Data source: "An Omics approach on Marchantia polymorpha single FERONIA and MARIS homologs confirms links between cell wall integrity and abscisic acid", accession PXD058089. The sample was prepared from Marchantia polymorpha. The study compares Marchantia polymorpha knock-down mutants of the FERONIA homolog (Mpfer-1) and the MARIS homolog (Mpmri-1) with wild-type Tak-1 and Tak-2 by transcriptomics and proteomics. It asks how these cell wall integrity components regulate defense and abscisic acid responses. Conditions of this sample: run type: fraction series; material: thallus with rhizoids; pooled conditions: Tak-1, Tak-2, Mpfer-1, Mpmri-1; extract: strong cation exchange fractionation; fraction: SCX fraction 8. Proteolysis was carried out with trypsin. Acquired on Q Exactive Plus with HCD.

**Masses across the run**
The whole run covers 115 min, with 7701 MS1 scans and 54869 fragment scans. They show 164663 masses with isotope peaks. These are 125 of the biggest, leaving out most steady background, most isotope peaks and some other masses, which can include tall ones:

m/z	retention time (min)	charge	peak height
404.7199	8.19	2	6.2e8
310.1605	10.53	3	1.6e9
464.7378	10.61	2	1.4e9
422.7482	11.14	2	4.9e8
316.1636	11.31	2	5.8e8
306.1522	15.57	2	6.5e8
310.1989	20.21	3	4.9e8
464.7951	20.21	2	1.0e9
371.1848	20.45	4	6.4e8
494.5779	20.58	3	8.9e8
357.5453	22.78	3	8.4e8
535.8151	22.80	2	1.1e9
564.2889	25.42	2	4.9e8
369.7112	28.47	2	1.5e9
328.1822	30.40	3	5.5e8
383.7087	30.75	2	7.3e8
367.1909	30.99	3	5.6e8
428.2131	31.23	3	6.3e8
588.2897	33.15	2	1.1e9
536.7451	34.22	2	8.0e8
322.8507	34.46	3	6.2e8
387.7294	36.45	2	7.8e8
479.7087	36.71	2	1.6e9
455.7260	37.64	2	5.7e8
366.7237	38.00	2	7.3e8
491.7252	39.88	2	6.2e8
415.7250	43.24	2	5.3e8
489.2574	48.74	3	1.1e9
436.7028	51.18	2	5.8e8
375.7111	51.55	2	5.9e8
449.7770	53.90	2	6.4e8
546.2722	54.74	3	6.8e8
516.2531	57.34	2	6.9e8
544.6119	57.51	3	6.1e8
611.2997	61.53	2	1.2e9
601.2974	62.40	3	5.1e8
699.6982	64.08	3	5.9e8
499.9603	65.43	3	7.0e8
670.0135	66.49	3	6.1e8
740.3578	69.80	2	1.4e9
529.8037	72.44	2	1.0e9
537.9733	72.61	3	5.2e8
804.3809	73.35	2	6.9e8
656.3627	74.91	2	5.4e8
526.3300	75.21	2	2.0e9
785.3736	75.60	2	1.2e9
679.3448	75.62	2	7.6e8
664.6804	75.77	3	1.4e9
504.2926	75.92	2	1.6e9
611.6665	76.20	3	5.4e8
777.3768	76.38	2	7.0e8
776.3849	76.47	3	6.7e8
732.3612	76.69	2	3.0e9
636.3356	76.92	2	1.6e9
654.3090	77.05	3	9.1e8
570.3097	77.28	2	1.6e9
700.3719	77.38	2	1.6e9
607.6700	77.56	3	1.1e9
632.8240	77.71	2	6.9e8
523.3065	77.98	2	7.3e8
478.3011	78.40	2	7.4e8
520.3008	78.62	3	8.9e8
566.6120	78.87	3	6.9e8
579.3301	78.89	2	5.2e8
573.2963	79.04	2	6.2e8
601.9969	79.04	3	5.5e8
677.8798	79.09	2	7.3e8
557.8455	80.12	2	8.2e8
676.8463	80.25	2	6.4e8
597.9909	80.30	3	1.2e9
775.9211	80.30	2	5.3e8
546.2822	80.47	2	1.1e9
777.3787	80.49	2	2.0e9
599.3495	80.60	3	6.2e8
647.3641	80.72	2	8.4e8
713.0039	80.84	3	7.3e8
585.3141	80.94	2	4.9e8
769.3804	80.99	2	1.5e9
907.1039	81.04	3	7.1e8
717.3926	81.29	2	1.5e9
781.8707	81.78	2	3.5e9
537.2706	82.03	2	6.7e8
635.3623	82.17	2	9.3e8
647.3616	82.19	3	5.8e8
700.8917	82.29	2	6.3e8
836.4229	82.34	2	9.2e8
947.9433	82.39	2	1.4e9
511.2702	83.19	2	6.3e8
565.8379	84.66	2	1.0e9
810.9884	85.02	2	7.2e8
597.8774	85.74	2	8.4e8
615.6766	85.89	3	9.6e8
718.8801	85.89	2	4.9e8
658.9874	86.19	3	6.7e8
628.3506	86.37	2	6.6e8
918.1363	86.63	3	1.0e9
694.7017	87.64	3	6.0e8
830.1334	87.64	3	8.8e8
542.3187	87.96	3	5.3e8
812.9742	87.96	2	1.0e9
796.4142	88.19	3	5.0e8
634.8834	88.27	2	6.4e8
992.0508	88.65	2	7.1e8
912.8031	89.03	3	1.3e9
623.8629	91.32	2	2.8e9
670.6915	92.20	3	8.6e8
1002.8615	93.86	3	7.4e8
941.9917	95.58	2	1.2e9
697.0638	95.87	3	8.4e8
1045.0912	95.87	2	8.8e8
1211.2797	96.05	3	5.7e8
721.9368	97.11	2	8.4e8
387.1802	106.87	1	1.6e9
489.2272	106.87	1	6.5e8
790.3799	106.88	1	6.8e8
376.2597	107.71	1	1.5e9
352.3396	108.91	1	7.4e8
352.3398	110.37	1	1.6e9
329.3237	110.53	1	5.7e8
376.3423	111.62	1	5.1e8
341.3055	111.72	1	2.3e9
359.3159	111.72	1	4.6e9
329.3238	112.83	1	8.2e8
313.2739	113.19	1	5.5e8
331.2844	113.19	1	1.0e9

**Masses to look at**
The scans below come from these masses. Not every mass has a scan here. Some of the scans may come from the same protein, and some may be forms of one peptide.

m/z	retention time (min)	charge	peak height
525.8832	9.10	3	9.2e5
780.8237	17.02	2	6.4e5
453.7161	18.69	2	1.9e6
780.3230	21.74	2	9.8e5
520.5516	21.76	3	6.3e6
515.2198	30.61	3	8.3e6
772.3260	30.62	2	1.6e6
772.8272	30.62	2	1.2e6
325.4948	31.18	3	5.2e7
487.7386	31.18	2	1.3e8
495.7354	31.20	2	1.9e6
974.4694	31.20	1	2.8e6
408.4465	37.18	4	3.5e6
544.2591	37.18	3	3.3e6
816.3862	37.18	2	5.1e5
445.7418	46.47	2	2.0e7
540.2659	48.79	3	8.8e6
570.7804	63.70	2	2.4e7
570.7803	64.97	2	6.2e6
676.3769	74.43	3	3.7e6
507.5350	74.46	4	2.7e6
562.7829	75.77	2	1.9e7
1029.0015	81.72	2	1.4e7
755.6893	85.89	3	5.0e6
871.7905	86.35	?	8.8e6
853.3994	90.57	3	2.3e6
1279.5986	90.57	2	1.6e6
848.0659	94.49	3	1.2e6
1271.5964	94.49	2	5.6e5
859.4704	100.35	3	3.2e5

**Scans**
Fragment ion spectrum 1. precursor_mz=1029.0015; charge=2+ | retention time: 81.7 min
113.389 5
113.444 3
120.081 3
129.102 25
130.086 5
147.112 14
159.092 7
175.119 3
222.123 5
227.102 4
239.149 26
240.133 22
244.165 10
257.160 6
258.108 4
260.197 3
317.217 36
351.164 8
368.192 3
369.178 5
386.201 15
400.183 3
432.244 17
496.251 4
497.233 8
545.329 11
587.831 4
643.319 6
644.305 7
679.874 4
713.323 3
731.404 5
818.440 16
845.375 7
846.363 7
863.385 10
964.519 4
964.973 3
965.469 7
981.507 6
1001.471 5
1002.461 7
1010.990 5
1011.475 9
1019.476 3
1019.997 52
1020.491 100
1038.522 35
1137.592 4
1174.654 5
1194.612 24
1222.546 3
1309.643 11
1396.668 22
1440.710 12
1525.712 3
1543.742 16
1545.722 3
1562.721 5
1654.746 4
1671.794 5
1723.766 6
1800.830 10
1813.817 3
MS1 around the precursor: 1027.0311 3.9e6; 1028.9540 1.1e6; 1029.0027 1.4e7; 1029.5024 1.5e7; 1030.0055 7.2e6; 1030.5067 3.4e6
Interpretation: QKEQFSDGVGYSWIDGLK
Estimated probability: 99%
Fragment assignments: {"y1+": 147.112, "y2+": 260.197, "y3+": 317.217, "y4+": 432.244, "y5+": 545.329, "y6+": 731.404, "y7+": 818.440, "y8+": 981.507, "y9+": 1038.522, "y10+": 1137.592, "y11+": 1194.612, "y12+": 1309.643, "y13+": 1396.668, "y14+": 1543.742, "y15+": 1671.794, "y16+": 1800.830, "y17++": 964.973, "b2+": 257.160, "b3+": 386.201, "b7+": 863.385, "b9+": 1019.476, "y1-H2O+": 129.102, "y1-NH3+": 130.086, "y14-H2O+": 1525.712, "b2-H2O+": 239.149, "b2-NH3+": 240.133, "b3-H2O+": 368.192, "b3-NH3+": 369.178, "b4-H2O+": 496.251, "b4-NH3+": 497.233, "b5-H2O+": 643.319, "b5-NH3+": 644.305, "b7-H2O+": 845.375, "b7-NH3+": 846.363, "b9-H2O+": 1001.471, "b9-NH3+": 1002.461, "b11-NH3+": 1222.546, "b15-NH3+": 1723.766, "parent-H2O++": 1019.997, "parent-NH3++": 1020.491, "internal EQ": 258.108, "imm F": 120.081, "imm W": 159.092, "y17++ isotope": 965.469}

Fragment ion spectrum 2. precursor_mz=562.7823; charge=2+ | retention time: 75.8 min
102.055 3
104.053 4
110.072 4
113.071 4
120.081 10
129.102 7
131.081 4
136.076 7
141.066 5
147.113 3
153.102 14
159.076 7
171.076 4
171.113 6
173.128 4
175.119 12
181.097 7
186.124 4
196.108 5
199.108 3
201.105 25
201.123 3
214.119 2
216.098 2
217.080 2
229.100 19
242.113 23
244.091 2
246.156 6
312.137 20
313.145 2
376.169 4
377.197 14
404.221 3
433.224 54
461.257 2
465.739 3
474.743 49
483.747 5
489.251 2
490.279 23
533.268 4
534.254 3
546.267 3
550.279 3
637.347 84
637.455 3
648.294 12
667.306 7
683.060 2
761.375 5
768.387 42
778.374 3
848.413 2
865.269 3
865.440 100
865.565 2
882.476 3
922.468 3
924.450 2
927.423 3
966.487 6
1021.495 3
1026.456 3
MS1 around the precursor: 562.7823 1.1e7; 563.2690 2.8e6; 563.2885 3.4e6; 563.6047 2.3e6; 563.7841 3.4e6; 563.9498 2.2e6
Interpretation: ASTPMFLMAR
Estimated probability: 99%
Fragment assignments: {"y1+": 175.119, "y2+": 246.156, "y3+": 377.197, "y4+": 490.279, "y5+": 637.347, "y6+": 768.387, "y7+": 865.440, "y7++": 433.224, "y8+": 966.487, "y8++": 483.747, "b2+": 159.076, "y7-NH3+": 848.413, "y8-H2O++": 474.743, "b2-H2O+": 141.066, "b3-H2O+": 242.113, "a2+": 131.081, "internal TP-CO": 171.113, "internal TP-H2O": 181.097, "internal TP": 199.108, "internal PM-CO": 201.105, "internal PM": 229.100, "internal PMF": 376.169, "internal PMFL": 489.251, "imm M": 104.053, "imm F": 120.081}
Looks chimeric with: KFDFEPYIDEQTR, 3+, precursor 563.27. Ions: y3+ 404.221, y4+ 533.268, y5+ 648.294, b5+ 667.306, y6+ 761.375, b7+ 927.423, y8+ 1021.495

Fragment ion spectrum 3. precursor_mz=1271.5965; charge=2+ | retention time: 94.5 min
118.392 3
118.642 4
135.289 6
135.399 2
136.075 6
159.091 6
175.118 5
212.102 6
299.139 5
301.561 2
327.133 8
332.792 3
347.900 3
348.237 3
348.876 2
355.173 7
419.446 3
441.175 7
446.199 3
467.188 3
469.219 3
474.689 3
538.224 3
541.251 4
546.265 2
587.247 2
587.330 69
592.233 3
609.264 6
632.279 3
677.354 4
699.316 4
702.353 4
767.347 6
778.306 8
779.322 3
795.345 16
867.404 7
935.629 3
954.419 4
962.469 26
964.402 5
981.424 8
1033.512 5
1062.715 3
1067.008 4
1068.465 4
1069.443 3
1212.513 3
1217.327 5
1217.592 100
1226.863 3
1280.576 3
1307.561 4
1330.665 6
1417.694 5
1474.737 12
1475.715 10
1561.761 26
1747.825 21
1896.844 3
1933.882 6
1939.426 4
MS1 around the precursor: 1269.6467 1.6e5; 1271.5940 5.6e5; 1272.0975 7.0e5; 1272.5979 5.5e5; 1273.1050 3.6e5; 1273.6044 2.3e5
Interpretation: YYNPAWWSGSIPSAPYDPMALR
Estimated probability: 99%
Fragment assignments: {"y1+": 175.118, "y5+": 587.330, "y6+": 702.353, "y8+": 962.469, "y9+": 1033.512, "y11+": 1217.592, "y12+": 1330.665, "y13+": 1417.694, "y14+": 1474.737, "y15+": 1561.761, "y16+": 1747.825, "b2+": 327.133, "b3+": 441.175, "b4+": 538.224, "b5+": 609.264, "b6+": 795.345, "b7+": 981.424, "b8+": 1068.465, "b10+": 1212.513, "b5-NH3+": 592.233, "b6-NH3+": 778.306, "b7-NH3+": 964.402, "b11-H2O+": 1307.561, "a2+": 299.139, "a6+": 767.347, "internal NP": 212.102, "internal PAW": 355.173, "internal YNPA": 446.199, "internal NPAW": 469.219, "internal PAWW": 541.251, "imm Y": 136.075, "imm W": 159.091}

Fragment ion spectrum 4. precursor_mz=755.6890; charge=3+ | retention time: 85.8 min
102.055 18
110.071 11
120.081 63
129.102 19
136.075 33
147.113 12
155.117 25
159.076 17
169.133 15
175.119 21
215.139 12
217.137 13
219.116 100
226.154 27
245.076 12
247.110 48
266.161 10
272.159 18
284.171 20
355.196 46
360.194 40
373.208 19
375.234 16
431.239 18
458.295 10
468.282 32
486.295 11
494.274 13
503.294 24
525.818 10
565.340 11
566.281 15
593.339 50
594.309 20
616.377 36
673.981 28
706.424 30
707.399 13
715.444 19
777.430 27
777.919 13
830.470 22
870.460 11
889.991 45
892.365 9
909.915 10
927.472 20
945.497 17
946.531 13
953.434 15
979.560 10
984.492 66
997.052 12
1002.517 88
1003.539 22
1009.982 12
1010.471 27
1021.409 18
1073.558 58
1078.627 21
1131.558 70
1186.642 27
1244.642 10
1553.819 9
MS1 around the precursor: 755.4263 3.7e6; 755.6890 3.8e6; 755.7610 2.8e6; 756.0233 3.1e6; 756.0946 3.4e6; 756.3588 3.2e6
Interpretation: M(+15.99)VLSGEGSDEIFGGYLYFHK
Estimated probability: 99%
Fragment assignments: {"y1+": 147.113, "y2+": 284.171, "y3+": 431.239, "y4+": 594.309, "y7+": 927.472, "y8+": 984.492, "y9+": 1131.558, "y9++": 566.281, "y10+": 1244.642, "y16++": 909.915, "y17++": 953.434, "y18++": 1009.982, "b2+": 247.110, "b3+": 360.194, "b9+": 892.365, "b10+": 1021.409, "y1-H2O+": 129.102, "y2-H2O+": 266.161, "a2+": 219.116, "imm E": 102.055, "imm H": 110.071, "imm F": 120.081, "imm Y": 136.075}
Looks chimeric with: TGLTIPKPNGVLAGDDVLQSIR, 3+, precursor 755.43. Ions: b2+ 159.076, y1+ 175.119, b3+ 272.159, b4+ 373.208, y3+ 375.234, b5+ 486.295, y4+ 503.294, y5+ 616.377, y6+ 715.444, y7+ 830.470, y8+ 945.497, b10+ 979.560, y9+ 1002.517, y10+ 1073.558, b11+ 1078.627, y11+ 1186.642, y15+ 1553.819

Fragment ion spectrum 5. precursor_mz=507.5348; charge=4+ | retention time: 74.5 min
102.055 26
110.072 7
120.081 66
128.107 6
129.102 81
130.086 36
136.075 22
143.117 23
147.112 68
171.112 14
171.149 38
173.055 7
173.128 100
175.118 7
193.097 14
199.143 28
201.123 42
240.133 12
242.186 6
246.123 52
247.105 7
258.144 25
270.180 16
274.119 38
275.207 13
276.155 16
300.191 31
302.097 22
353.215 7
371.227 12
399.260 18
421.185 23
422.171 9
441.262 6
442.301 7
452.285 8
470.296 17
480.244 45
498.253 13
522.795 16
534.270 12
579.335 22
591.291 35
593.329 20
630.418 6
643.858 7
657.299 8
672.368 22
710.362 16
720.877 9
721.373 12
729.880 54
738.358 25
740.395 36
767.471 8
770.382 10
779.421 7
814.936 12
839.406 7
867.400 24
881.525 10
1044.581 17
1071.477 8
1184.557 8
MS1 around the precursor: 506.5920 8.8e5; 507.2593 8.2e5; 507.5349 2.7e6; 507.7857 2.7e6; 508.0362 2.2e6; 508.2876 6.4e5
Interpretation: SIVVAVN(+0.98)GEIYNHEILKK
Estimated probability: 99%
Fragment assignments: {"y1+": 147.112, "y2+": 275.207, "y5+": 630.418, "y6+": 767.471, "y7+": 881.525, "y7++": 441.262, "y8+": 1044.581, "y8++": 522.795, "y9++": 579.335, "y10++": 643.858, "y11++": 672.368, "y12++": 729.880, "y13++": 779.421, "y14++": 814.936, "b2+": 201.123, "b3+": 300.191, "b4+": 399.260, "b5+": 470.296, "y1-H2O+": 129.102, "y1-NH3+": 130.086, "y12-H2O++": 720.877, "y12-NH3++": 721.373, "b5-H2O+": 452.285, "a2+": 173.128, "a5+": 442.301, "internal VA-CO": 143.117, "internal VA": 171.112, "internal VV-CO": 171.149, "internal N(+0.98)G": 173.055, "internal VV": 199.143, "internal LK": 242.186, "internal VVA": 270.180, "internal N(+0.98)GE": 302.097, "imm E": 102.055, "imm H": 110.072, "imm Y": 136.075}

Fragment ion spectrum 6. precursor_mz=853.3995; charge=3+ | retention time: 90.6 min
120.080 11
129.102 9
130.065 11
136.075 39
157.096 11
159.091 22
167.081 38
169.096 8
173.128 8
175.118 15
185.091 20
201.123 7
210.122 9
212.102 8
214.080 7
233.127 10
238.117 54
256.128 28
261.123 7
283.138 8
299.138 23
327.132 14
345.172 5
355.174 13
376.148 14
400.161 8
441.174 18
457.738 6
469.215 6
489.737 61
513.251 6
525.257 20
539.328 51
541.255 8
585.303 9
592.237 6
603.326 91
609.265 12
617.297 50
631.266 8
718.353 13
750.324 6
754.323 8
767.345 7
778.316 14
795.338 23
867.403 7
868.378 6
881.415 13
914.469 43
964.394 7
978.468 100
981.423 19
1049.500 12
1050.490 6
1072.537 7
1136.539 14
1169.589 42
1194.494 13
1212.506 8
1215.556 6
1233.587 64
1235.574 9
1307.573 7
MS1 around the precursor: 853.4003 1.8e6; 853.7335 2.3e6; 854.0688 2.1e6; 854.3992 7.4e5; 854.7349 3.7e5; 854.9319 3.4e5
Relative to scan 3, this peptide measures about 16.00 Da heavier. Shared peaks include scan 3's b2+, b3+, b5+, b6+, b7+, b10+ and y1+. Moved by the same mass: that scan's y5+ to 603.326, y6+ to 718.353, y8+ to 978.468, y9+ to 1049.500, y11+ to 1233.587.
Interpretation: YYNPAWWSGSIPSAPYDPM(+15.99)ALR
Estimated probability: 99%
Fragment assignments: {"y1+": 175.118, "y5+": 603.326, "y6+": 718.353, "y7+": 881.415, "y8+": 978.468, "y8++": 489.737, "y9+": 1049.500, "y9++": 525.257, "y10+": 1136.539, "y11+": 1233.587, "y11++": 617.297, "b2+": 327.132, "b3+": 441.174, "b5+": 609.265, "b6+": 795.338, "b7+": 981.423, "b10+": 1212.506, "y5-CH4SO+": 539.328, "y8-CH4SO+": 914.469, "y8-CH4SO++": 457.738, "y10-CH4SO+": 1072.537, "y11-CH4SO+": 1169.589, "y11-CH4SO++": 585.303, "b5-NH3+": 592.237, "b6-NH3+": 778.316, "b7-NH3+": 964.394, "b10-H2O+": 1194.494, "b11-H2O+": 1307.573, "a2+": 299.138, "a6+": 767.345, "internal PS-CO": 157.096, "internal PS-H2O": 167.081, "internal PA": 169.096, "internal SI-CO": 173.128, "internal PS": 185.091, "internal SI": 201.123, "internal NP": 212.102, "internal PY-CO": 233.127, "internal PSA-H2O": 238.117, "internal PSA": 256.128, "internal PY": 261.123, "internal NPA": 283.138, "internal PAW": 355.174, "internal PYD": 376.148, "internal NPAW": 469.215, "internal PAWW": 541.255, "internal PSAPYD": 631.266, "imm Y": 136.075, "imm W": 159.091}

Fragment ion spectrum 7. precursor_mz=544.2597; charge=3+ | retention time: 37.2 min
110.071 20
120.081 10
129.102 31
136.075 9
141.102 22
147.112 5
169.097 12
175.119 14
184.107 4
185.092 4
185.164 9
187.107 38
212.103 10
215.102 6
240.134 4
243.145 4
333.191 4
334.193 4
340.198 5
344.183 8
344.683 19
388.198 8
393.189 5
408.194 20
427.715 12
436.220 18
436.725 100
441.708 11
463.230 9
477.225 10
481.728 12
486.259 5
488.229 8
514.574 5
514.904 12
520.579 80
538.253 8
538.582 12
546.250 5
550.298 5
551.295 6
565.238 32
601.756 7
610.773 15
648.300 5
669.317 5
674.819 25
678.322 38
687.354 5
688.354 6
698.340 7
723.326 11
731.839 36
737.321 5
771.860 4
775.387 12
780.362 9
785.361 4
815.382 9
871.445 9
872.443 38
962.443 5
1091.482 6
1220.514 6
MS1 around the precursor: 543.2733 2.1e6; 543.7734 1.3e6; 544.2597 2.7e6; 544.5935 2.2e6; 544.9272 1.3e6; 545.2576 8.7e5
Interpretation: APNKEEFHLETC(+57.02)R
Estimated probability: 99%
Fragment assignments: {"y1+": 175.119, "y4+": 565.238, "y5+": 678.322, "y6+": 815.382, "y6++": 408.194, "y7+": 962.443, "y7++": 481.728, "y8+": 1091.482, "y8++": 546.250, "y9++": 610.773, "y10++": 674.819, "y11++": 731.839, "y11+++": 488.229, "y12++": 780.362, "y12+++": 520.579, "b2+": 169.097, "b6+": 669.317, "b8++": 477.225, "y11-NH3++": 723.326, "y12-NH3++": 771.860, "a2+": 141.102, "parent-H2O+++": 538.253, "parent-NH3+++": 538.582, "internal PNK": 340.198, "internal LET": 344.183, "imm H": 110.071, "imm F": 120.081}

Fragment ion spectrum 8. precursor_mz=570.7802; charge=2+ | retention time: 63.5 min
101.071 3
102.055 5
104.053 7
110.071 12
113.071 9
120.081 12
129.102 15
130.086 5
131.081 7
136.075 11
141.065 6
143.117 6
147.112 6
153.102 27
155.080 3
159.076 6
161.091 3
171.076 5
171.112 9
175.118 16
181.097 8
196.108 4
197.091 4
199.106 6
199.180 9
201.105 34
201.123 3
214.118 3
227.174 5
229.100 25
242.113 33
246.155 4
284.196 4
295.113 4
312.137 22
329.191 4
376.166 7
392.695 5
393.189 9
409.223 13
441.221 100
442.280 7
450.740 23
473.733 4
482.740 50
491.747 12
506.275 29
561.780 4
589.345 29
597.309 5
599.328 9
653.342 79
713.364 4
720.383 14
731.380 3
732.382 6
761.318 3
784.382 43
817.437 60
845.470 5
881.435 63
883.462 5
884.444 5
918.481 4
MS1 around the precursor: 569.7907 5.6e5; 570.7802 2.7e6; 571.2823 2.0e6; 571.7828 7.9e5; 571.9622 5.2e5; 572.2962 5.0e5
Compared with scan 2, the neutral mass is about 16.00 Da heavier. Recurring here: that scan's b2+, y1+ and y2+. Moved by the same mass: scan 2's y3+ to 393.189, y4+ to 506.275, y5+ to 653.342, y6+ to 784.382, y7+ to 881.435.
Interpretation: ASTPMFLM(+15.99)AR
Estimated probability: 99%
Fragment assignments: {"y1+": 175.118, "y2+": 246.155, "y3+": 393.189, "y4+": 506.275, "y5+": 653.342, "y6+": 784.382, "y6++": 392.695, "y7+": 881.435, "y7++": 441.221, "y8++": 491.747, "b2+": 159.076, "y3-CH4SO+": 329.191, "y3-NH3+": 376.166, "y5-CH4SO+": 589.345, "y6-CH4SO+": 720.383, "y7-CH4SO+": 817.437, "y7-CH4SO++": 409.223, "y8-CH4SO+": 918.481, "y8-H2O++": 482.740, "b2-H2O+": 141.065, "b3-H2O+": 242.113, "a2+": 131.081, "internal TP-CO": 171.112, "internal TP-H2O": 181.097, "internal TP": 199.106, "internal PM-CO": 201.105, "internal PM": 229.100, "imm M": 104.053, "imm F": 120.081}

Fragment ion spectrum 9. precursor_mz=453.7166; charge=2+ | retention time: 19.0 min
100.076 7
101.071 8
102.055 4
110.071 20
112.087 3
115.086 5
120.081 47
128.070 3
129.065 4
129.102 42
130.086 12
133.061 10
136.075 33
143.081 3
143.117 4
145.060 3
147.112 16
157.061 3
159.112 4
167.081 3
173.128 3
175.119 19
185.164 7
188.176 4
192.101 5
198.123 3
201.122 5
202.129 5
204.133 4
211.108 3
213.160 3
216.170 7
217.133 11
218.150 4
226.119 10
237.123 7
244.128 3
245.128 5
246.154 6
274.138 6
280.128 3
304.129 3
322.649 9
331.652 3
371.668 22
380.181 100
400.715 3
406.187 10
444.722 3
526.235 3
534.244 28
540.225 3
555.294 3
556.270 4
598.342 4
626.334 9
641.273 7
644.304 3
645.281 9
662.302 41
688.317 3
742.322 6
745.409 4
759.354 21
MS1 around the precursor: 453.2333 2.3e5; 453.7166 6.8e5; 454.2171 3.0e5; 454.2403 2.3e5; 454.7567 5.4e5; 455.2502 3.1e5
Interpretation: FPQQC(+57.02)AR
Estimated probability: 99%
Fragment assignments: {"y1+": 175.119, "y2+": 246.154, "y3+": 406.187, "y4+": 534.244, "y5+": 662.302, "y5++": 331.652, "y6+": 759.354, "y6++": 380.181, "b2+": 245.128, "y5-NH3+": 645.281, "y6-NH3+": 742.322, "y6-NH3++": 371.668, "a2+": 217.133, "internal PQ-CO": 198.123, "internal PQ": 226.119, "imm Q": 101.071, "imm R-NH3": 112.087, "imm F": 120.081}

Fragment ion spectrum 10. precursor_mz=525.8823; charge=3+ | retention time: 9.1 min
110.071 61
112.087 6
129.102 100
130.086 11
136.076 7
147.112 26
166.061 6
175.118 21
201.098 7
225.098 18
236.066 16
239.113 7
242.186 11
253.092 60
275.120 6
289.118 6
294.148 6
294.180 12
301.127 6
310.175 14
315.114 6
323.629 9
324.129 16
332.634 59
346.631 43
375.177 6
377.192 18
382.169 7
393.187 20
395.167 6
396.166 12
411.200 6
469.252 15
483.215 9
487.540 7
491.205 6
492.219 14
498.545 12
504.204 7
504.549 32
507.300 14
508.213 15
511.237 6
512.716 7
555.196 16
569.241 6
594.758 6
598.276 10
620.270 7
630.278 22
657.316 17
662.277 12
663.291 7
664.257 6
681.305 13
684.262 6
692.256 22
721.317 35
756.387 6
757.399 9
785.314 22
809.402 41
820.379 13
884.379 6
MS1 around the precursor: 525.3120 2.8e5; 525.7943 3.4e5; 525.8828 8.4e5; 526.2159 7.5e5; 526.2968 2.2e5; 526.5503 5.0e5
Interpretation: DHAAC(+57.02)HVTDQM(+15.99)M(+15.99)K
Estimated probability: 99%
Fragment assignments: {"y1+": 147.112, "y2+": 294.148, "y4+": 569.241, "y5+": 684.262, "y6+": 785.314, "y7+": 884.379, "y11++": 662.277, "y12+++": 487.540, "b2+": 253.092, "b3+": 324.129, "b4+": 395.167, "b5+": 555.196, "b6+": 692.256, "b6++": 346.631, "b7++": 396.166, "b9++": 504.204, "y1-H2O+": 129.102, "y1-NH3+": 130.086, "y5-CH4SO+": 620.270, "y6-CH4SO+": 721.317, "y11-CH4SO++": 630.278, "a2+": 225.098, "a6+": 664.257, "parent-CH4SO+++": 504.549, "imm H": 110.071}

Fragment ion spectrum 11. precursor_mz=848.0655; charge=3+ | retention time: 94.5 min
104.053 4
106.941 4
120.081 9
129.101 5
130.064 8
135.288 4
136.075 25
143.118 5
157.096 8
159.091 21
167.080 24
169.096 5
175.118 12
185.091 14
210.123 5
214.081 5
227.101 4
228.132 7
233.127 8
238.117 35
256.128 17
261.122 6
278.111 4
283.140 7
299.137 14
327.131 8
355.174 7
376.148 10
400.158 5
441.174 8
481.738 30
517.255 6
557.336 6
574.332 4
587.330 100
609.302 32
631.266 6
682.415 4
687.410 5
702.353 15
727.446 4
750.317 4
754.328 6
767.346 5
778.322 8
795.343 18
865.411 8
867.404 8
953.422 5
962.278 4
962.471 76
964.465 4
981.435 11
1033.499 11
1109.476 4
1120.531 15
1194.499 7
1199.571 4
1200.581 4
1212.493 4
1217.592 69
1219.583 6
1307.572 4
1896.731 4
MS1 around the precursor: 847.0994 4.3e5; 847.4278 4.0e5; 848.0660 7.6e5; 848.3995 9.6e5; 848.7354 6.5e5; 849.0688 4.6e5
Same neutral mass as scan 3, at another charge and at about the same time. The peaks in common include scan 3's b7+, b10+, y1+, y5+, y6+, y8+, y9+ and y11+.
Interpretation: YYNPAWWSGSIPSAPYDPMALR
Estimated probability: 99%
Fragment assignments: {"y1+": 175.118, "y5+": 587.330, "y6+": 702.353, "y7+": 865.411, "y8+": 962.471, "y8++": 481.738, "y9+": 1033.499, "y9++": 517.255, "y10+": 1120.531, "y11+": 1217.592, "y11++": 609.302, "b2+": 327.131, "b3+": 441.174, "b6+": 795.343, "b7+": 981.435, "b10+": 1212.493, "y11-H2O+": 1199.571, "y11-NH3+": 1200.581, "b6-NH3+": 778.322, "b10-H2O+": 1194.499, "b11-H2O+": 1307.572, "a2+": 299.137, "a6+": 767.346, "a7+": 953.422, "internal PS-CO": 157.096, "internal PS-H2O": 167.080, "internal PA": 169.096, "internal PS": 185.091, "internal PY-CO": 233.127, "internal PSA-H2O": 238.117, "internal PSA": 256.128, "internal PY": 261.122, "internal YN": 278.111, "internal NPA": 283.140, "internal PAW": 355.174, "internal PYD": 376.148, "internal PSAPYD": 631.266, "imm M": 104.053, "imm Y": 136.075, "imm W": 159.091}

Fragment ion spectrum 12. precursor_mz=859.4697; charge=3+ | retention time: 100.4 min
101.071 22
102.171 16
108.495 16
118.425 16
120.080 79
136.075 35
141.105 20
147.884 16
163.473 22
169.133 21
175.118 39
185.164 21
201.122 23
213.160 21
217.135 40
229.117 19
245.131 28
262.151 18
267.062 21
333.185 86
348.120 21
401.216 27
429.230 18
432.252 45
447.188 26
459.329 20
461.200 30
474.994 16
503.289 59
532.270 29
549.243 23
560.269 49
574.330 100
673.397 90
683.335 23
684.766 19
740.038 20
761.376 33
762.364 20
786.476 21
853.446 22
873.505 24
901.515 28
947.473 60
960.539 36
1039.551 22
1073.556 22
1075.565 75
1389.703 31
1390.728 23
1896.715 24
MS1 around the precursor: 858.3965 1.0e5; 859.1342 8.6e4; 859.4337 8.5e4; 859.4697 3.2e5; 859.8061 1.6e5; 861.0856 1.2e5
Interpretation: LMTDVPFGVLLSGGLDSSLVAAVASR via the M+1 peak
Estimated probability: 99%
Fragment assignments: {"y1+": 175.118, "y2+": 262.151, "y3+": 333.185, "y4+": 432.252, "y5+": 503.289, "y6+": 574.330, "y7+": 673.397, "y8+": 786.476, "y9+": 873.505, "y10+": 960.539, "y11+": 1075.565, "y15+": 1389.703, "b2+": 245.131, "b4+": 461.200, "b5+": 560.269, "b10+": 1073.556, "a2+": 217.135, "parent-NH3+++": 853.446, "internal VL-CO": 185.164, "internal LS": 201.122, "internal VL": 213.160, "internal LD": 229.117, "internal MTD": 348.120, "internal VPFG": 401.216, "internal MTDV": 447.188, "imm F": 120.080}

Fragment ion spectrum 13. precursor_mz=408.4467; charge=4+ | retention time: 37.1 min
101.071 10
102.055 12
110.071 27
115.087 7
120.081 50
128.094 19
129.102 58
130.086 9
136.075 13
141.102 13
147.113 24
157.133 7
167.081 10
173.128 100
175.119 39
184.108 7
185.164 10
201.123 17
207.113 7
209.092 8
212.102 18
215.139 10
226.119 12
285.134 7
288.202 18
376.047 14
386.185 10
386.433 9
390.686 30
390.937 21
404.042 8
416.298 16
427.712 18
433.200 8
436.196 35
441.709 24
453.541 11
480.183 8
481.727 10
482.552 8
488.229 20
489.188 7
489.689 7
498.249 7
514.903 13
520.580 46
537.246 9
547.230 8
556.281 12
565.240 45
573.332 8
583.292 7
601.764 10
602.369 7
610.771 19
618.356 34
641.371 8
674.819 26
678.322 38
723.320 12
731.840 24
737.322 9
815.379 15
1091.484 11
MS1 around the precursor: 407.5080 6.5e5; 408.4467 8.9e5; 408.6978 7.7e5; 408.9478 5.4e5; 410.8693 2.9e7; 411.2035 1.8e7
The same neutral mass as scan 7, at another charge and at about the same time. Recurring here: scan 7's y6+, y7++, y8+, y9++, y10++, y11++, y11+++ and y12+++.
Interpretation: APNKEEFHLETC(+57.02)R
Estimated probability: 99%
Fragment assignments: {"y1+": 175.119, "y3+": 436.196, "y4+": 565.240, "y5+": 678.322, "y6+": 815.379, "y7++": 481.727, "y8+": 1091.484, "y9++": 610.771, "y10++": 674.819, "y11++": 731.840, "y11+++": 488.229, "y12+++": 520.580, "y12++++": 390.686, "y4-H2O+": 547.230, "y8-H2O++": 537.246, "y9-H2O++": 601.764, "y11-NH3++": 723.320, "a2+": 141.102, "imm E": 102.055, "imm H": 110.071, "imm F": 120.081, "y12++++ isotope": 390.937}

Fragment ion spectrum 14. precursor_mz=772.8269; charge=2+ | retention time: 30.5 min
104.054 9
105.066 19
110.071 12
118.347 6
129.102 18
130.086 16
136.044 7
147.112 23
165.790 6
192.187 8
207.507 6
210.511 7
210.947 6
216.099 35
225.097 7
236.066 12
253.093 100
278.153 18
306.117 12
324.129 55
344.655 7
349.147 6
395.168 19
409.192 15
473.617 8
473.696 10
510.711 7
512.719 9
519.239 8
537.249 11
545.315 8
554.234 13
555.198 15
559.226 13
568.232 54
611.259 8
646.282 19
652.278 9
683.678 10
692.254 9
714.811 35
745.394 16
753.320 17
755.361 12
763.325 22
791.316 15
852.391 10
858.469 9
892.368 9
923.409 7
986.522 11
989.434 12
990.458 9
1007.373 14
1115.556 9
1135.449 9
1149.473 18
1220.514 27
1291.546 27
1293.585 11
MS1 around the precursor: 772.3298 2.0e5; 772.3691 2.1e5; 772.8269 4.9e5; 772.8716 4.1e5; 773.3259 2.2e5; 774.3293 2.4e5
Interpretation: DHAAC(+57.02)HVTDQMMK via the M+1 peak
Estimated probability: 99%
Fragment assignments: {"y1+": 147.112, "y2+": 278.153, "y3+": 409.192, "y4+": 537.249, "y5+": 652.278, "y6+": 753.320, "y7+": 852.391, "y9+": 1149.473, "y10+": 1220.514, "y11+": 1291.546, "y11++": 646.282, "y12++": 714.811, "b2+": 253.093, "b3+": 324.129, "b4+": 395.168, "b5+": 555.198, "b6+": 692.254, "b7+": 791.316, "b8+": 892.368, "b10+": 1135.449, "b10++": 568.232, "y1-H2O+": 129.102, "y1-NH3+": 130.086, "y4-H2O+": 519.239, "b3-H2O+": 306.117, "b10-H2O++": 559.226, "a2+": 225.097, "parent-H2O++": 763.325, "imm M": 104.054, "imm H": 110.071}

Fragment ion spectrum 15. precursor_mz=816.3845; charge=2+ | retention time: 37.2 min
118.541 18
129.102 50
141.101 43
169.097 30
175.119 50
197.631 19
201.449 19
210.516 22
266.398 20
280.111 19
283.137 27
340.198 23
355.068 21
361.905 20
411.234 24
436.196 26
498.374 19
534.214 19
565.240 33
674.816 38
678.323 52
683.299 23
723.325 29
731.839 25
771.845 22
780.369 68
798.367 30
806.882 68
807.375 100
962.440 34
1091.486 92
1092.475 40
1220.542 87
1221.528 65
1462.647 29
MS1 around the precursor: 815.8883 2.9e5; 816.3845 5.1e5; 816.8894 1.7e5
Interpretation: APNKEEFHLETC(+57.02)R via the M+1 peak
Estimated probability: 99%
Fragment assignments: {"y1+": 175.119, "y3+": 436.196, "y4+": 565.240, "y5+": 678.323, "y7+": 962.440, "y8+": 1091.486, "y9+": 1220.542, "y10++": 674.816, "y11+": 1462.647, "y11++": 731.839, "y12++": 780.369, "b2+": 169.097, "b3+": 283.137, "b4+": 411.234, "y11-NH3++": 723.325, "y12-NH3++": 771.845, "b7-H2O+": 798.367, "a2+": 141.101, "parent-H2O++": 806.882, "parent-NH3++": 807.375, "internal PNK": 340.198}

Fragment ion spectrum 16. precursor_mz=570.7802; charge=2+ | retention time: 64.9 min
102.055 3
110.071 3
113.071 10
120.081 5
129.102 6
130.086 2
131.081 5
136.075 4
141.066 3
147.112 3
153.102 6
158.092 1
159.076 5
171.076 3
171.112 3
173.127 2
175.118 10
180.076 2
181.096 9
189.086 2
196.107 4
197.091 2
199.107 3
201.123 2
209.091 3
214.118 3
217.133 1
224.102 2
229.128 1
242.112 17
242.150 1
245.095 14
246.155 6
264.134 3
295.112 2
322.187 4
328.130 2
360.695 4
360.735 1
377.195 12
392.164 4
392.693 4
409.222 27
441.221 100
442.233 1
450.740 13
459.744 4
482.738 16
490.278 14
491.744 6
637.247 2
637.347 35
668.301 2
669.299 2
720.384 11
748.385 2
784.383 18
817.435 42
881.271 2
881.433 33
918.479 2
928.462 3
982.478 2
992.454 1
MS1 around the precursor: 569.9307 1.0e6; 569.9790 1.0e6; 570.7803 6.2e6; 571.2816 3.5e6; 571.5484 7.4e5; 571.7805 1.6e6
Same precursor as scan 8. A modification may sit on another residue here, which would move the fragments between the two sites. The peaks in common include that scan's b2+, y1+, y2+, y6+, y6++, y7+, y7++ and y8++.
Interpretation: ASTPM(+15.99)FLMAR
Estimated probability: 99%
Fragment assignments: {"y1+": 175.118, "y2+": 246.155, "y3+": 377.195, "y4+": 490.278, "y5+": 637.347, "y6+": 784.383, "y6++": 392.693, "y7+": 881.433, "y7++": 441.221, "y8+": 982.478, "y8++": 491.744, "b2+": 159.076, "y1-NH3+": 158.092, "y2-NH3+": 229.128, "y6-CH4SO+": 720.384, "y6-CH4SO++": 360.695, "y7-CH4SO+": 817.435, "y7-CH4SO++": 409.222, "y8-CH4SO+": 918.479, "y8-CH4SO++": 459.744, "y8-H2O++": 482.738, "b2-H2O+": 141.066, "b3-H2O+": 242.112, "a2+": 131.081, "internal ST-H2O": 171.076, "internal TP-CO": 171.112, "internal TP-H2O": 181.096, "internal ST": 189.086, "internal TP": 199.107, "internal PM(+15.99)": 245.095, "internal M(+15.99)F": 295.112, "internal PM(+15.99)F": 392.164, "imm F": 120.081}

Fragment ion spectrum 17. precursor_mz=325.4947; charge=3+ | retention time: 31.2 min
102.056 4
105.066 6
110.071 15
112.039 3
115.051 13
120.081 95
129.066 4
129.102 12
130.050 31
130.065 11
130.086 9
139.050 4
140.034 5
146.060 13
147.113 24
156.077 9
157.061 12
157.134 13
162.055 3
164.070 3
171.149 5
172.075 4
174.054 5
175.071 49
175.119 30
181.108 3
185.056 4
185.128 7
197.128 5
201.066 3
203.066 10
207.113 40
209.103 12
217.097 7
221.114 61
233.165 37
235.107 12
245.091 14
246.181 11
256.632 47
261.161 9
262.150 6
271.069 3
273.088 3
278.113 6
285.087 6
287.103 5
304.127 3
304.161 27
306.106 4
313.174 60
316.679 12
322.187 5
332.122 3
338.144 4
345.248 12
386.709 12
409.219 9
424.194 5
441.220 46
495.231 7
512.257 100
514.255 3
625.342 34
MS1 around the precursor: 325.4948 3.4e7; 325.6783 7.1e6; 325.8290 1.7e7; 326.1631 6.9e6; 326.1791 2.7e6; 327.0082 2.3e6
Interpretation: DSFLAHER
Estimated probability: 99%
Fragment assignments: {"y1+": 175.119, "y2+": 304.161, "y3+": 441.220, "y3++": 221.114, "y4+": 512.257, "y4++": 256.632, "y5+": 625.342, "y5++": 313.174, "y6++": 386.709, "b2+": 203.066, "y3-NH3+": 424.194, "y4-NH3+": 495.231, "b2-H2O+": 185.056, "b3-H2O+": 332.122, "a2+": 175.071, "internal LA-CO": 157.134, "internal AH-CO": 181.108, "internal LA": 185.128, "internal SF-CO": 207.113, "internal AH": 209.103, "internal SF-H2O": 217.097, "internal FL-CO": 233.165, "internal SF": 235.107, "internal FL": 261.161, "internal LAH": 322.187, "internal AHE": 338.144, "imm E": 102.056, "imm H": 110.071, "imm F": 120.081}

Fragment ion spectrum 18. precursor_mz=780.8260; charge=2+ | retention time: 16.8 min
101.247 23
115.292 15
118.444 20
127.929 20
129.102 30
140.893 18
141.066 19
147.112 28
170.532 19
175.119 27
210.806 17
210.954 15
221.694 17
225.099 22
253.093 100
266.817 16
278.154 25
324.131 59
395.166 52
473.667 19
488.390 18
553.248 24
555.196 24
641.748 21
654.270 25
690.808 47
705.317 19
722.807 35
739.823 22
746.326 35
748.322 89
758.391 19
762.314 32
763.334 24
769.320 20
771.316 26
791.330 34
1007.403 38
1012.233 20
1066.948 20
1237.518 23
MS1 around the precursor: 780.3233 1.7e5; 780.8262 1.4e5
Interpretation: DHAAC(+57.02)HVTDQM(+15.99)MK via the M+1 peak
Estimated probability: 98%
Fragment assignments: {"y1+": 147.112, "y2+": 278.154, "y4+": 553.248, "y6+": 769.320, "y11++": 654.270, "y12++": 722.807, "b2+": 253.093, "b3+": 324.131, "b4+": 395.166, "b5+": 555.196, "b7+": 791.330, "b9+": 1007.403, "b11++": 641.748, "y1-H2O+": 129.102, "y12-CH4SO++": 690.808, "a2+": 225.099, "a7+": 763.334, "parent-CH4SO++": 748.322, "parent-H2O++": 771.316}

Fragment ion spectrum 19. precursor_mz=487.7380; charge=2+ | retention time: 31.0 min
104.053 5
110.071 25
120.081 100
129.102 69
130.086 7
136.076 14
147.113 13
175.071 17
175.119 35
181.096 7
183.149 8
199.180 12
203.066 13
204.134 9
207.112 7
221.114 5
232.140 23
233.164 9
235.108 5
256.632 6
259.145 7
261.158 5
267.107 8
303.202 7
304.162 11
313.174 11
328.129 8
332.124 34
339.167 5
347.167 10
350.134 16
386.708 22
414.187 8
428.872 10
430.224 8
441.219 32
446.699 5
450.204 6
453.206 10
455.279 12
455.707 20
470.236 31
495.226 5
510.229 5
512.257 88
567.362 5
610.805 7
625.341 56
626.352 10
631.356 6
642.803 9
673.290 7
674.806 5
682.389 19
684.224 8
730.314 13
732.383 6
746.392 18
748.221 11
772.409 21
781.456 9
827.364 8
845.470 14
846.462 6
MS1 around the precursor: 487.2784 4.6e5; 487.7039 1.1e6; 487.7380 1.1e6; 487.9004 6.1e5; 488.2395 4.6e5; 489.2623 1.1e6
Same neutral mass as scan 17, at another charge and at about the same time. The peaks in common include that scan's y1+, y2+, y3+, y4+, y4++, y5+, y5++ and y6++.
Interpretation: DSFLAHER
Estimated probability: 99%
Fragment assignments: {"y1+": 175.119, "y2+": 304.162, "y3+": 441.219, "y4+": 512.257, "y4++": 256.632, "y5+": 625.341, "y5++": 313.174, "y6+": 772.409, "y6++": 386.708, "y7++": 430.224, "b2+": 203.066, "b3+": 350.134, "y4-NH3+": 495.226, "b3-H2O+": 332.124, "a2+": 175.071, "internal SF-CO": 207.112, "internal FL-CO": 233.164, "internal SF": 235.108, "internal FL": 261.158, "internal HE": 267.107, "imm H": 110.071, "imm F": 120.081}

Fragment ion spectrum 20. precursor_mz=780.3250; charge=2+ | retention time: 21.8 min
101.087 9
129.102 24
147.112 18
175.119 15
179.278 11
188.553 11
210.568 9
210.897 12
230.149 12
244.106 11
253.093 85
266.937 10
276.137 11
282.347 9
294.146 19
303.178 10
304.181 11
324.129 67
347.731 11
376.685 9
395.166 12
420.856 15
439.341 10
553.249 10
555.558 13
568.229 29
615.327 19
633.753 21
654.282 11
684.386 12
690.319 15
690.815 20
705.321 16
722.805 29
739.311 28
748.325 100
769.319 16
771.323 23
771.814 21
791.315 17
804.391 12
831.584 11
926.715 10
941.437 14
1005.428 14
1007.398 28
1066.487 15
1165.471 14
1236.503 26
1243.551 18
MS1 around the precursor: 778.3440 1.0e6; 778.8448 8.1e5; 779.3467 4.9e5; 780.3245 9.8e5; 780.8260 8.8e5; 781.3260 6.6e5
Compared with scan 10, the neutral mass is about 15.99 Da lighter. The peaks in common include scan 10's b2+, b3+, b4+, y1+ and y2+. Moved by the same mass, divided by the ion's charge: that scan's y4+ to 553.249, y6+ to 769.319, y11++ to 654.282.
Interpretation: DHAAC(+57.02)HVTDQMM(+15.99)K
Estimated probability: 99%
Fragment assignments: {"y1+": 147.112, "y2+": 294.146, "y4+": 553.249, "y6+": 769.319, "y9+": 1165.471, "y10+": 1236.503, "y11++": 654.282, "y12++": 722.805, "b2+": 253.093, "b3+": 324.129, "b4+": 395.166, "b7+": 791.315, "b9+": 1007.398, "b10++": 568.229, "b11++": 633.753, "y1-H2O+": 129.102, "y2-CH4SO+": 230.149, "y2-H2O+": 276.137, "y6-CH4SO+": 705.321, "y7-CH4SO+": 804.391, "y11-CH4SO+": 1243.551, "parent-CH4SO++": 748.325, "parent-H2O++": 771.323, "parent-NH3++": 771.814}

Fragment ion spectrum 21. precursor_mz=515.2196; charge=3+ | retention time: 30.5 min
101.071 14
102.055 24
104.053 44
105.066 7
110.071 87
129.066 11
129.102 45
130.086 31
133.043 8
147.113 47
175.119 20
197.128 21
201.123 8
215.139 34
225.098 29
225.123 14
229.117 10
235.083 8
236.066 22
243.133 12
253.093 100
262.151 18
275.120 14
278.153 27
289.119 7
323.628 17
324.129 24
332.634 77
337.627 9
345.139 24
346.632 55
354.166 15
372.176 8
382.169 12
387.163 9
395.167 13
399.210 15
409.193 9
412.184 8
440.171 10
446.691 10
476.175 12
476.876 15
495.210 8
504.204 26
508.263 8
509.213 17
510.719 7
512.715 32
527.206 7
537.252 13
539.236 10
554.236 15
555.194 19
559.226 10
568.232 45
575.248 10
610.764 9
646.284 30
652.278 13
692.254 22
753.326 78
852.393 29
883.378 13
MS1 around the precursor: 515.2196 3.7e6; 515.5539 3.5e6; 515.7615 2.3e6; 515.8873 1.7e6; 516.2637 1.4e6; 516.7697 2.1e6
Against scan 20, this peptide measures about 16.00 Da lighter. The peaks in common include that scan's b2+, b3+, b4+, b10++ and y1+. Moved by the same mass, divided by the ion's charge: scan 20's y2+ to 278.153, y4+ to 537.252, y6+ to 753.326, y11++ to 646.284.
Interpretation: DHAAC(+57.02)HVTDQMMK
Estimated probability: 99%
Fragment assignments: {"y1+": 147.113, "y2+": 278.153, "y3+": 409.193, "y4+": 537.252, "y5+": 652.278, "y6+": 753.326, "y7+": 852.393, "y9++": 575.248, "y10++": 610.764, "y11++": 646.284, "y12+++": 476.876, "b2+": 253.093, "b3+": 324.129, "b4+": 395.167, "b5+": 555.194, "b6+": 692.254, "b6++": 346.632, "b8++": 446.691, "b9++": 504.204, "b10++": 568.232, "y1-H2O+": 129.102, "y1-NH3+": 130.086, "b2-H2O+": 235.083, "b6-H2O++": 337.627, "b7-H2O++": 387.163, "b10-H2O++": 559.226, "a2+": 225.098, "a5+": 527.206, "parent-H2O+++": 509.213, "internal VT": 201.123, "internal TDQ": 345.139, "internal HAAC(+57.02)": 440.171, "imm Q": 101.071, "imm M": 104.053, "imm H": 110.071, "imm C(cam)": 133.043}

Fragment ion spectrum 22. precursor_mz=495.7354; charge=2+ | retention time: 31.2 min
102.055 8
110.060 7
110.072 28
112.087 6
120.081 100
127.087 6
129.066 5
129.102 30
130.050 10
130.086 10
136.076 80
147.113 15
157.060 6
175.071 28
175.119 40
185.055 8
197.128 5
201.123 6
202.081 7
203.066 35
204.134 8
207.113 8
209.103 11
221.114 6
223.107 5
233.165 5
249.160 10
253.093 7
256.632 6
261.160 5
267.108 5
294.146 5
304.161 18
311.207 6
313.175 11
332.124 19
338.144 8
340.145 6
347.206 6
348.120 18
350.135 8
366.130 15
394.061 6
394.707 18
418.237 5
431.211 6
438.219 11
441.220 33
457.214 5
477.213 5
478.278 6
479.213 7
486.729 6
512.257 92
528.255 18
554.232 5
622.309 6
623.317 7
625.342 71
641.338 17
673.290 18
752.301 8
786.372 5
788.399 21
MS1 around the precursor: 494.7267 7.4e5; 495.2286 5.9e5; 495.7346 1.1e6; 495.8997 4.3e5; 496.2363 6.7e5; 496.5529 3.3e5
Interpretation: unidentified

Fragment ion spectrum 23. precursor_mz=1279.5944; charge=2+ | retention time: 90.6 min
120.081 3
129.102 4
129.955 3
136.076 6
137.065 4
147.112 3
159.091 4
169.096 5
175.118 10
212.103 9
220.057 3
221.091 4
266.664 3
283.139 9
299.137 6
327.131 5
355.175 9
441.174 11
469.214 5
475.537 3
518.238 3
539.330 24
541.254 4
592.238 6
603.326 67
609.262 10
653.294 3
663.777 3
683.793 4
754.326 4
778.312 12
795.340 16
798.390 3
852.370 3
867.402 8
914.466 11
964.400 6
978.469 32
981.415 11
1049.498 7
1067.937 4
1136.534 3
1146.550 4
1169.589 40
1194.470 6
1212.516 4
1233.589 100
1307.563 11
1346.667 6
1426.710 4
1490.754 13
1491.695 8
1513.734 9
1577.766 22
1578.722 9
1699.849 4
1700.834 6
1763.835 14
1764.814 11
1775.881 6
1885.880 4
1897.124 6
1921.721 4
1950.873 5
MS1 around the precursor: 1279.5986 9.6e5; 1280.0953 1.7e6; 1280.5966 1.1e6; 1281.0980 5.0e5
The same neutral mass as scan 6, in a different charge state and at about the same time. The peaks in common include scan 6's b7+, b10+, y1+, y5+, y8+, y9+, y10+ and y11+.
Interpretation: YYNPAWWSGSIPSAPYDPM(+15.99)ALR
Estimated probability: 99%
Fragment assignments: {"y1+": 175.118, "y5+": 603.326, "y8+": 978.469, "y9+": 1049.498, "y10+": 1136.534, "y11+": 1233.589, "y12+": 1346.667, "y15+": 1577.766, "y16+": 1763.835, "b2+": 327.131, "b3+": 441.174, "b5+": 609.262, "b6+": 795.340, "b7+": 981.415, "b10+": 1212.516, "y5-CH4SO+": 539.330, "y8-CH4SO+": 914.466, "y11-CH4SO+": 1169.589, "b5-NH3+": 592.238, "b6-NH3+": 778.312, "b7-NH3+": 964.400, "b11-H2O+": 1307.563, "a2+": 299.137, "internal PA": 169.096, "internal NP": 212.103, "internal NPA": 283.139, "internal PAW": 355.175, "internal NPAW": 469.214, "internal PAWW": 541.254, "imm Y": 136.076, "imm W": 159.091}

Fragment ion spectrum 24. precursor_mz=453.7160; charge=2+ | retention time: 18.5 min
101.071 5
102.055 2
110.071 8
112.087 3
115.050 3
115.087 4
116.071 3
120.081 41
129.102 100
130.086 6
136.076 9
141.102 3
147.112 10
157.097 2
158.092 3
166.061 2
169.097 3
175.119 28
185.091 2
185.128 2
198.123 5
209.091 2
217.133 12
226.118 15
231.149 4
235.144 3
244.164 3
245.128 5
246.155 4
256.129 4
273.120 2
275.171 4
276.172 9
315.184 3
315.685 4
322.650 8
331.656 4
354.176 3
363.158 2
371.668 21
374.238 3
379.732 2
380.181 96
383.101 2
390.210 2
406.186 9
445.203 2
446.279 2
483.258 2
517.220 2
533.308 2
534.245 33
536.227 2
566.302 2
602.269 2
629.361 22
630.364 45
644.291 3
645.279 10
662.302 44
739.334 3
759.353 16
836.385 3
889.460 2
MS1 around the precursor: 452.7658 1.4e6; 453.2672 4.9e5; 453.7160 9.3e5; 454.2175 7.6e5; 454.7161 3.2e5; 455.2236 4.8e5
Same precursor as scan 9. Recurring here: scan 9's y1+, y2+, y3+, y4+, y5+, y5++, y6+ and y6++.
Interpretation: FPQQC(+57.02)AR
Estimated probability: 99%
Fragment assignments: {"y1+": 175.119, "y2+": 246.155, "y3+": 406.186, "y4+": 534.245, "y5+": 662.302, "y5++": 331.656, "y6+": 759.353, "y6++": 380.181, "b2+": 245.128, "y1-NH3+": 158.092, "y4-NH3+": 517.220, "y5-NH3+": 645.279, "y6-NH3++": 371.668, "a2+": 217.133, "parent-NH3++": 445.203, "internal PQ-CO": 198.123, "internal PQ": 226.118, "internal PQQ": 354.176, "imm Q": 101.071, "imm R-NH3": 112.087, "imm F": 120.081}

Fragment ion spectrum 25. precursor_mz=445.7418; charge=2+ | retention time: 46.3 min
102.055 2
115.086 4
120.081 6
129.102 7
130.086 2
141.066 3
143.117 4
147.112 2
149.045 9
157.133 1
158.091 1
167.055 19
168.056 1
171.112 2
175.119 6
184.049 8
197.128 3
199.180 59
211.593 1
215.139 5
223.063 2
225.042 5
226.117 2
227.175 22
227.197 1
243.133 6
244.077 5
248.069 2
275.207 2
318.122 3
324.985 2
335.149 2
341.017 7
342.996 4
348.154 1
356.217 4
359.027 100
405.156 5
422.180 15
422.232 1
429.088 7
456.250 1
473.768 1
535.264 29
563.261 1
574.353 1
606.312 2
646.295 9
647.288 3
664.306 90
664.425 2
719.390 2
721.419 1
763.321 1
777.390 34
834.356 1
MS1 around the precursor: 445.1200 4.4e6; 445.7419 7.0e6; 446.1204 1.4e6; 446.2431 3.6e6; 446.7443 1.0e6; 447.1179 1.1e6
Interpretation: ILELSC(+57.02)R
Estimated probability: 99%
Fragment assignments: {"y1+": 175.119, "y2+": 335.149, "y3+": 422.180, "y4+": 535.264, "y5+": 664.306, "y6+": 777.390, "b2+": 227.175, "b3+": 356.217, "y1-NH3+": 158.091, "y2-NH3+": 318.122, "y3-NH3+": 405.156, "y5-H2O+": 646.295, "a2+": 199.180, "internal LE-CO": 215.139, "internal LE": 243.133, "internal SC(+57.02)": 248.069, "imm E": 102.055}

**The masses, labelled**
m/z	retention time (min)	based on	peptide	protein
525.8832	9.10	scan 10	DHAAC(+57.02)HVTDQM(+15.99)M(+15.99)K	Asparagine synthetase [glutamine-hydrolyzing] (A0A176WT12)
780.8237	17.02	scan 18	DHAAC(+57.02)HVTDQM(+15.99)MK via the M+1 peak	Asparagine synthetase [glutamine-hydrolyzing] (A0A176WT12)
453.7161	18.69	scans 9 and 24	FPQQC(+57.02)AR	Asparagine synthetase [glutamine-hydrolyzing] (A0A176WT12)
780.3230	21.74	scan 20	DHAAC(+57.02)HVTDQMM(+15.99)K	Asparagine synthetase [glutamine-hydrolyzing] (A0A176WT12)
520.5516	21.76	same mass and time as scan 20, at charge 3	DHAAC(+57.02)HVTDQMM(+15.99)K	Asparagine synthetase [glutamine-hydrolyzing] (A0A176WT12)
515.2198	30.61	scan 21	DHAAC(+57.02)HVTDQMMK	Asparagine synthetase [glutamine-hydrolyzing] (A0A176WT12)
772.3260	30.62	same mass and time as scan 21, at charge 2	DHAAC(+57.02)HVTDQMMK	Asparagine synthetase [glutamine-hydrolyzing] (A0A176WT12)
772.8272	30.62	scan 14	DHAAC(+57.02)HVTDQMMK via the M+1 peak	Asparagine synthetase [glutamine-hydrolyzing] (A0A176WT12)
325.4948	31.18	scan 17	DSFLAHER	Asparagine synthetase [glutamine-hydrolyzing] (A0A176WT12)
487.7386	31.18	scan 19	DSFLAHER	Asparagine synthetase [glutamine-hydrolyzing] (A0A176WT12)
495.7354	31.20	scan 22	unlabelled	-
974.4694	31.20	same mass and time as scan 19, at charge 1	DSFLAHER	Asparagine synthetase [glutamine-hydrolyzing] (A0A176WT12)
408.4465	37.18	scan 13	APNKEEFHLETC(+57.02)R	Asparagine synthetase [glutamine-hydrolyzing] (A0A176WT12)
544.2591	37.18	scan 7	APNKEEFHLETC(+57.02)R	Asparagine synthetase [glutamine-hydrolyzing] (A0A176WT12)
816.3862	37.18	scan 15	APNKEEFHLETC(+57.02)R via the M+1 peak	Asparagine synthetase [glutamine-hydrolyzing] (A0A176WT12)
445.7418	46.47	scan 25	ILELSC(+57.02)R	Asparagine synthetase [glutamine-hydrolyzing] (A0A176WT12)
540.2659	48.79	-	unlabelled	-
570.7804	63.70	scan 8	ASTPMFLM(+15.99)AR	Asparagine synthetase [glutamine-hydrolyzing] (A0A176WT12)
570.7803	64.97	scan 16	ASTPM(+15.99)FLMAR	Asparagine synthetase [glutamine-hydrolyzing] (A0A176WT12)
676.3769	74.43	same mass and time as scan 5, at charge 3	SIVVAVN(+0.98)GEIYNHEILKK	Asparagine synthetase [glutamine-hydrolyzing] (A0A176WT12)
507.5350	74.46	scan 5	SIVVAVN(+0.98)GEIYNHEILKK	Asparagine synthetase [glutamine-hydrolyzing] (A0A176WT12)
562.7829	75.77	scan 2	ASTPMFLMAR	Asparagine synthetase [glutamine-hydrolyzing] (A0A176WT12)
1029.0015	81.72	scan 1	QKEQFSDGVGYSWIDGLK	Asparagine synthetase [glutamine-hydrolyzing] (A0A176WT12)
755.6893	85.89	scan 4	M(+15.99)VLSGEGSDEIFGGYLYFHK	Asparagine synthetase [glutamine-hydrolyzing] (A0A176WT12)
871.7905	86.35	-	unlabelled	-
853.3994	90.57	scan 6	YYNPAWWSGSIPSAPYDPM(+15.99)ALR	Asparagine synthetase [glutamine-hydrolyzing] (A0A176WT12)
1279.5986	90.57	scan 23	YYNPAWWSGSIPSAPYDPM(+15.99)ALR	Asparagine synthetase [glutamine-hydrolyzing] (A0A176WT12)
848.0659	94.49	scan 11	YYNPAWWSGSIPSAPYDPMALR	Asparagine synthetase [glutamine-hydrolyzing] (A0A176WT12)
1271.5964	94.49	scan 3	YYNPAWWSGSIPSAPYDPMALR	Asparagine synthetase [glutamine-hydrolyzing] (A0A176WT12)
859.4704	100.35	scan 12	LMTDVPFGVLLSGGLDSSLVAAVASR via the M+1 peak	Asparagine synthetase [glutamine-hydrolyzing] (A0A176WT12)

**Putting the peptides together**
- Scans 1, 2, 3, 4, 5, 6, 7, 8, 9, 10, 11, 12, 13, 14, 15, 16, 17, 18, 19, 20, 21, 23, 24 and 25: 11 peptides of Asparagine synthetase [glutamine-hydrolyzing] (AXG93_1154s1970, A0A176WT12). These scans cover residues 21-27, 43-50, 69-86, 247-268, 279-304, 377-386, 395-427, 506-536 and 563-569 of its 644 residues.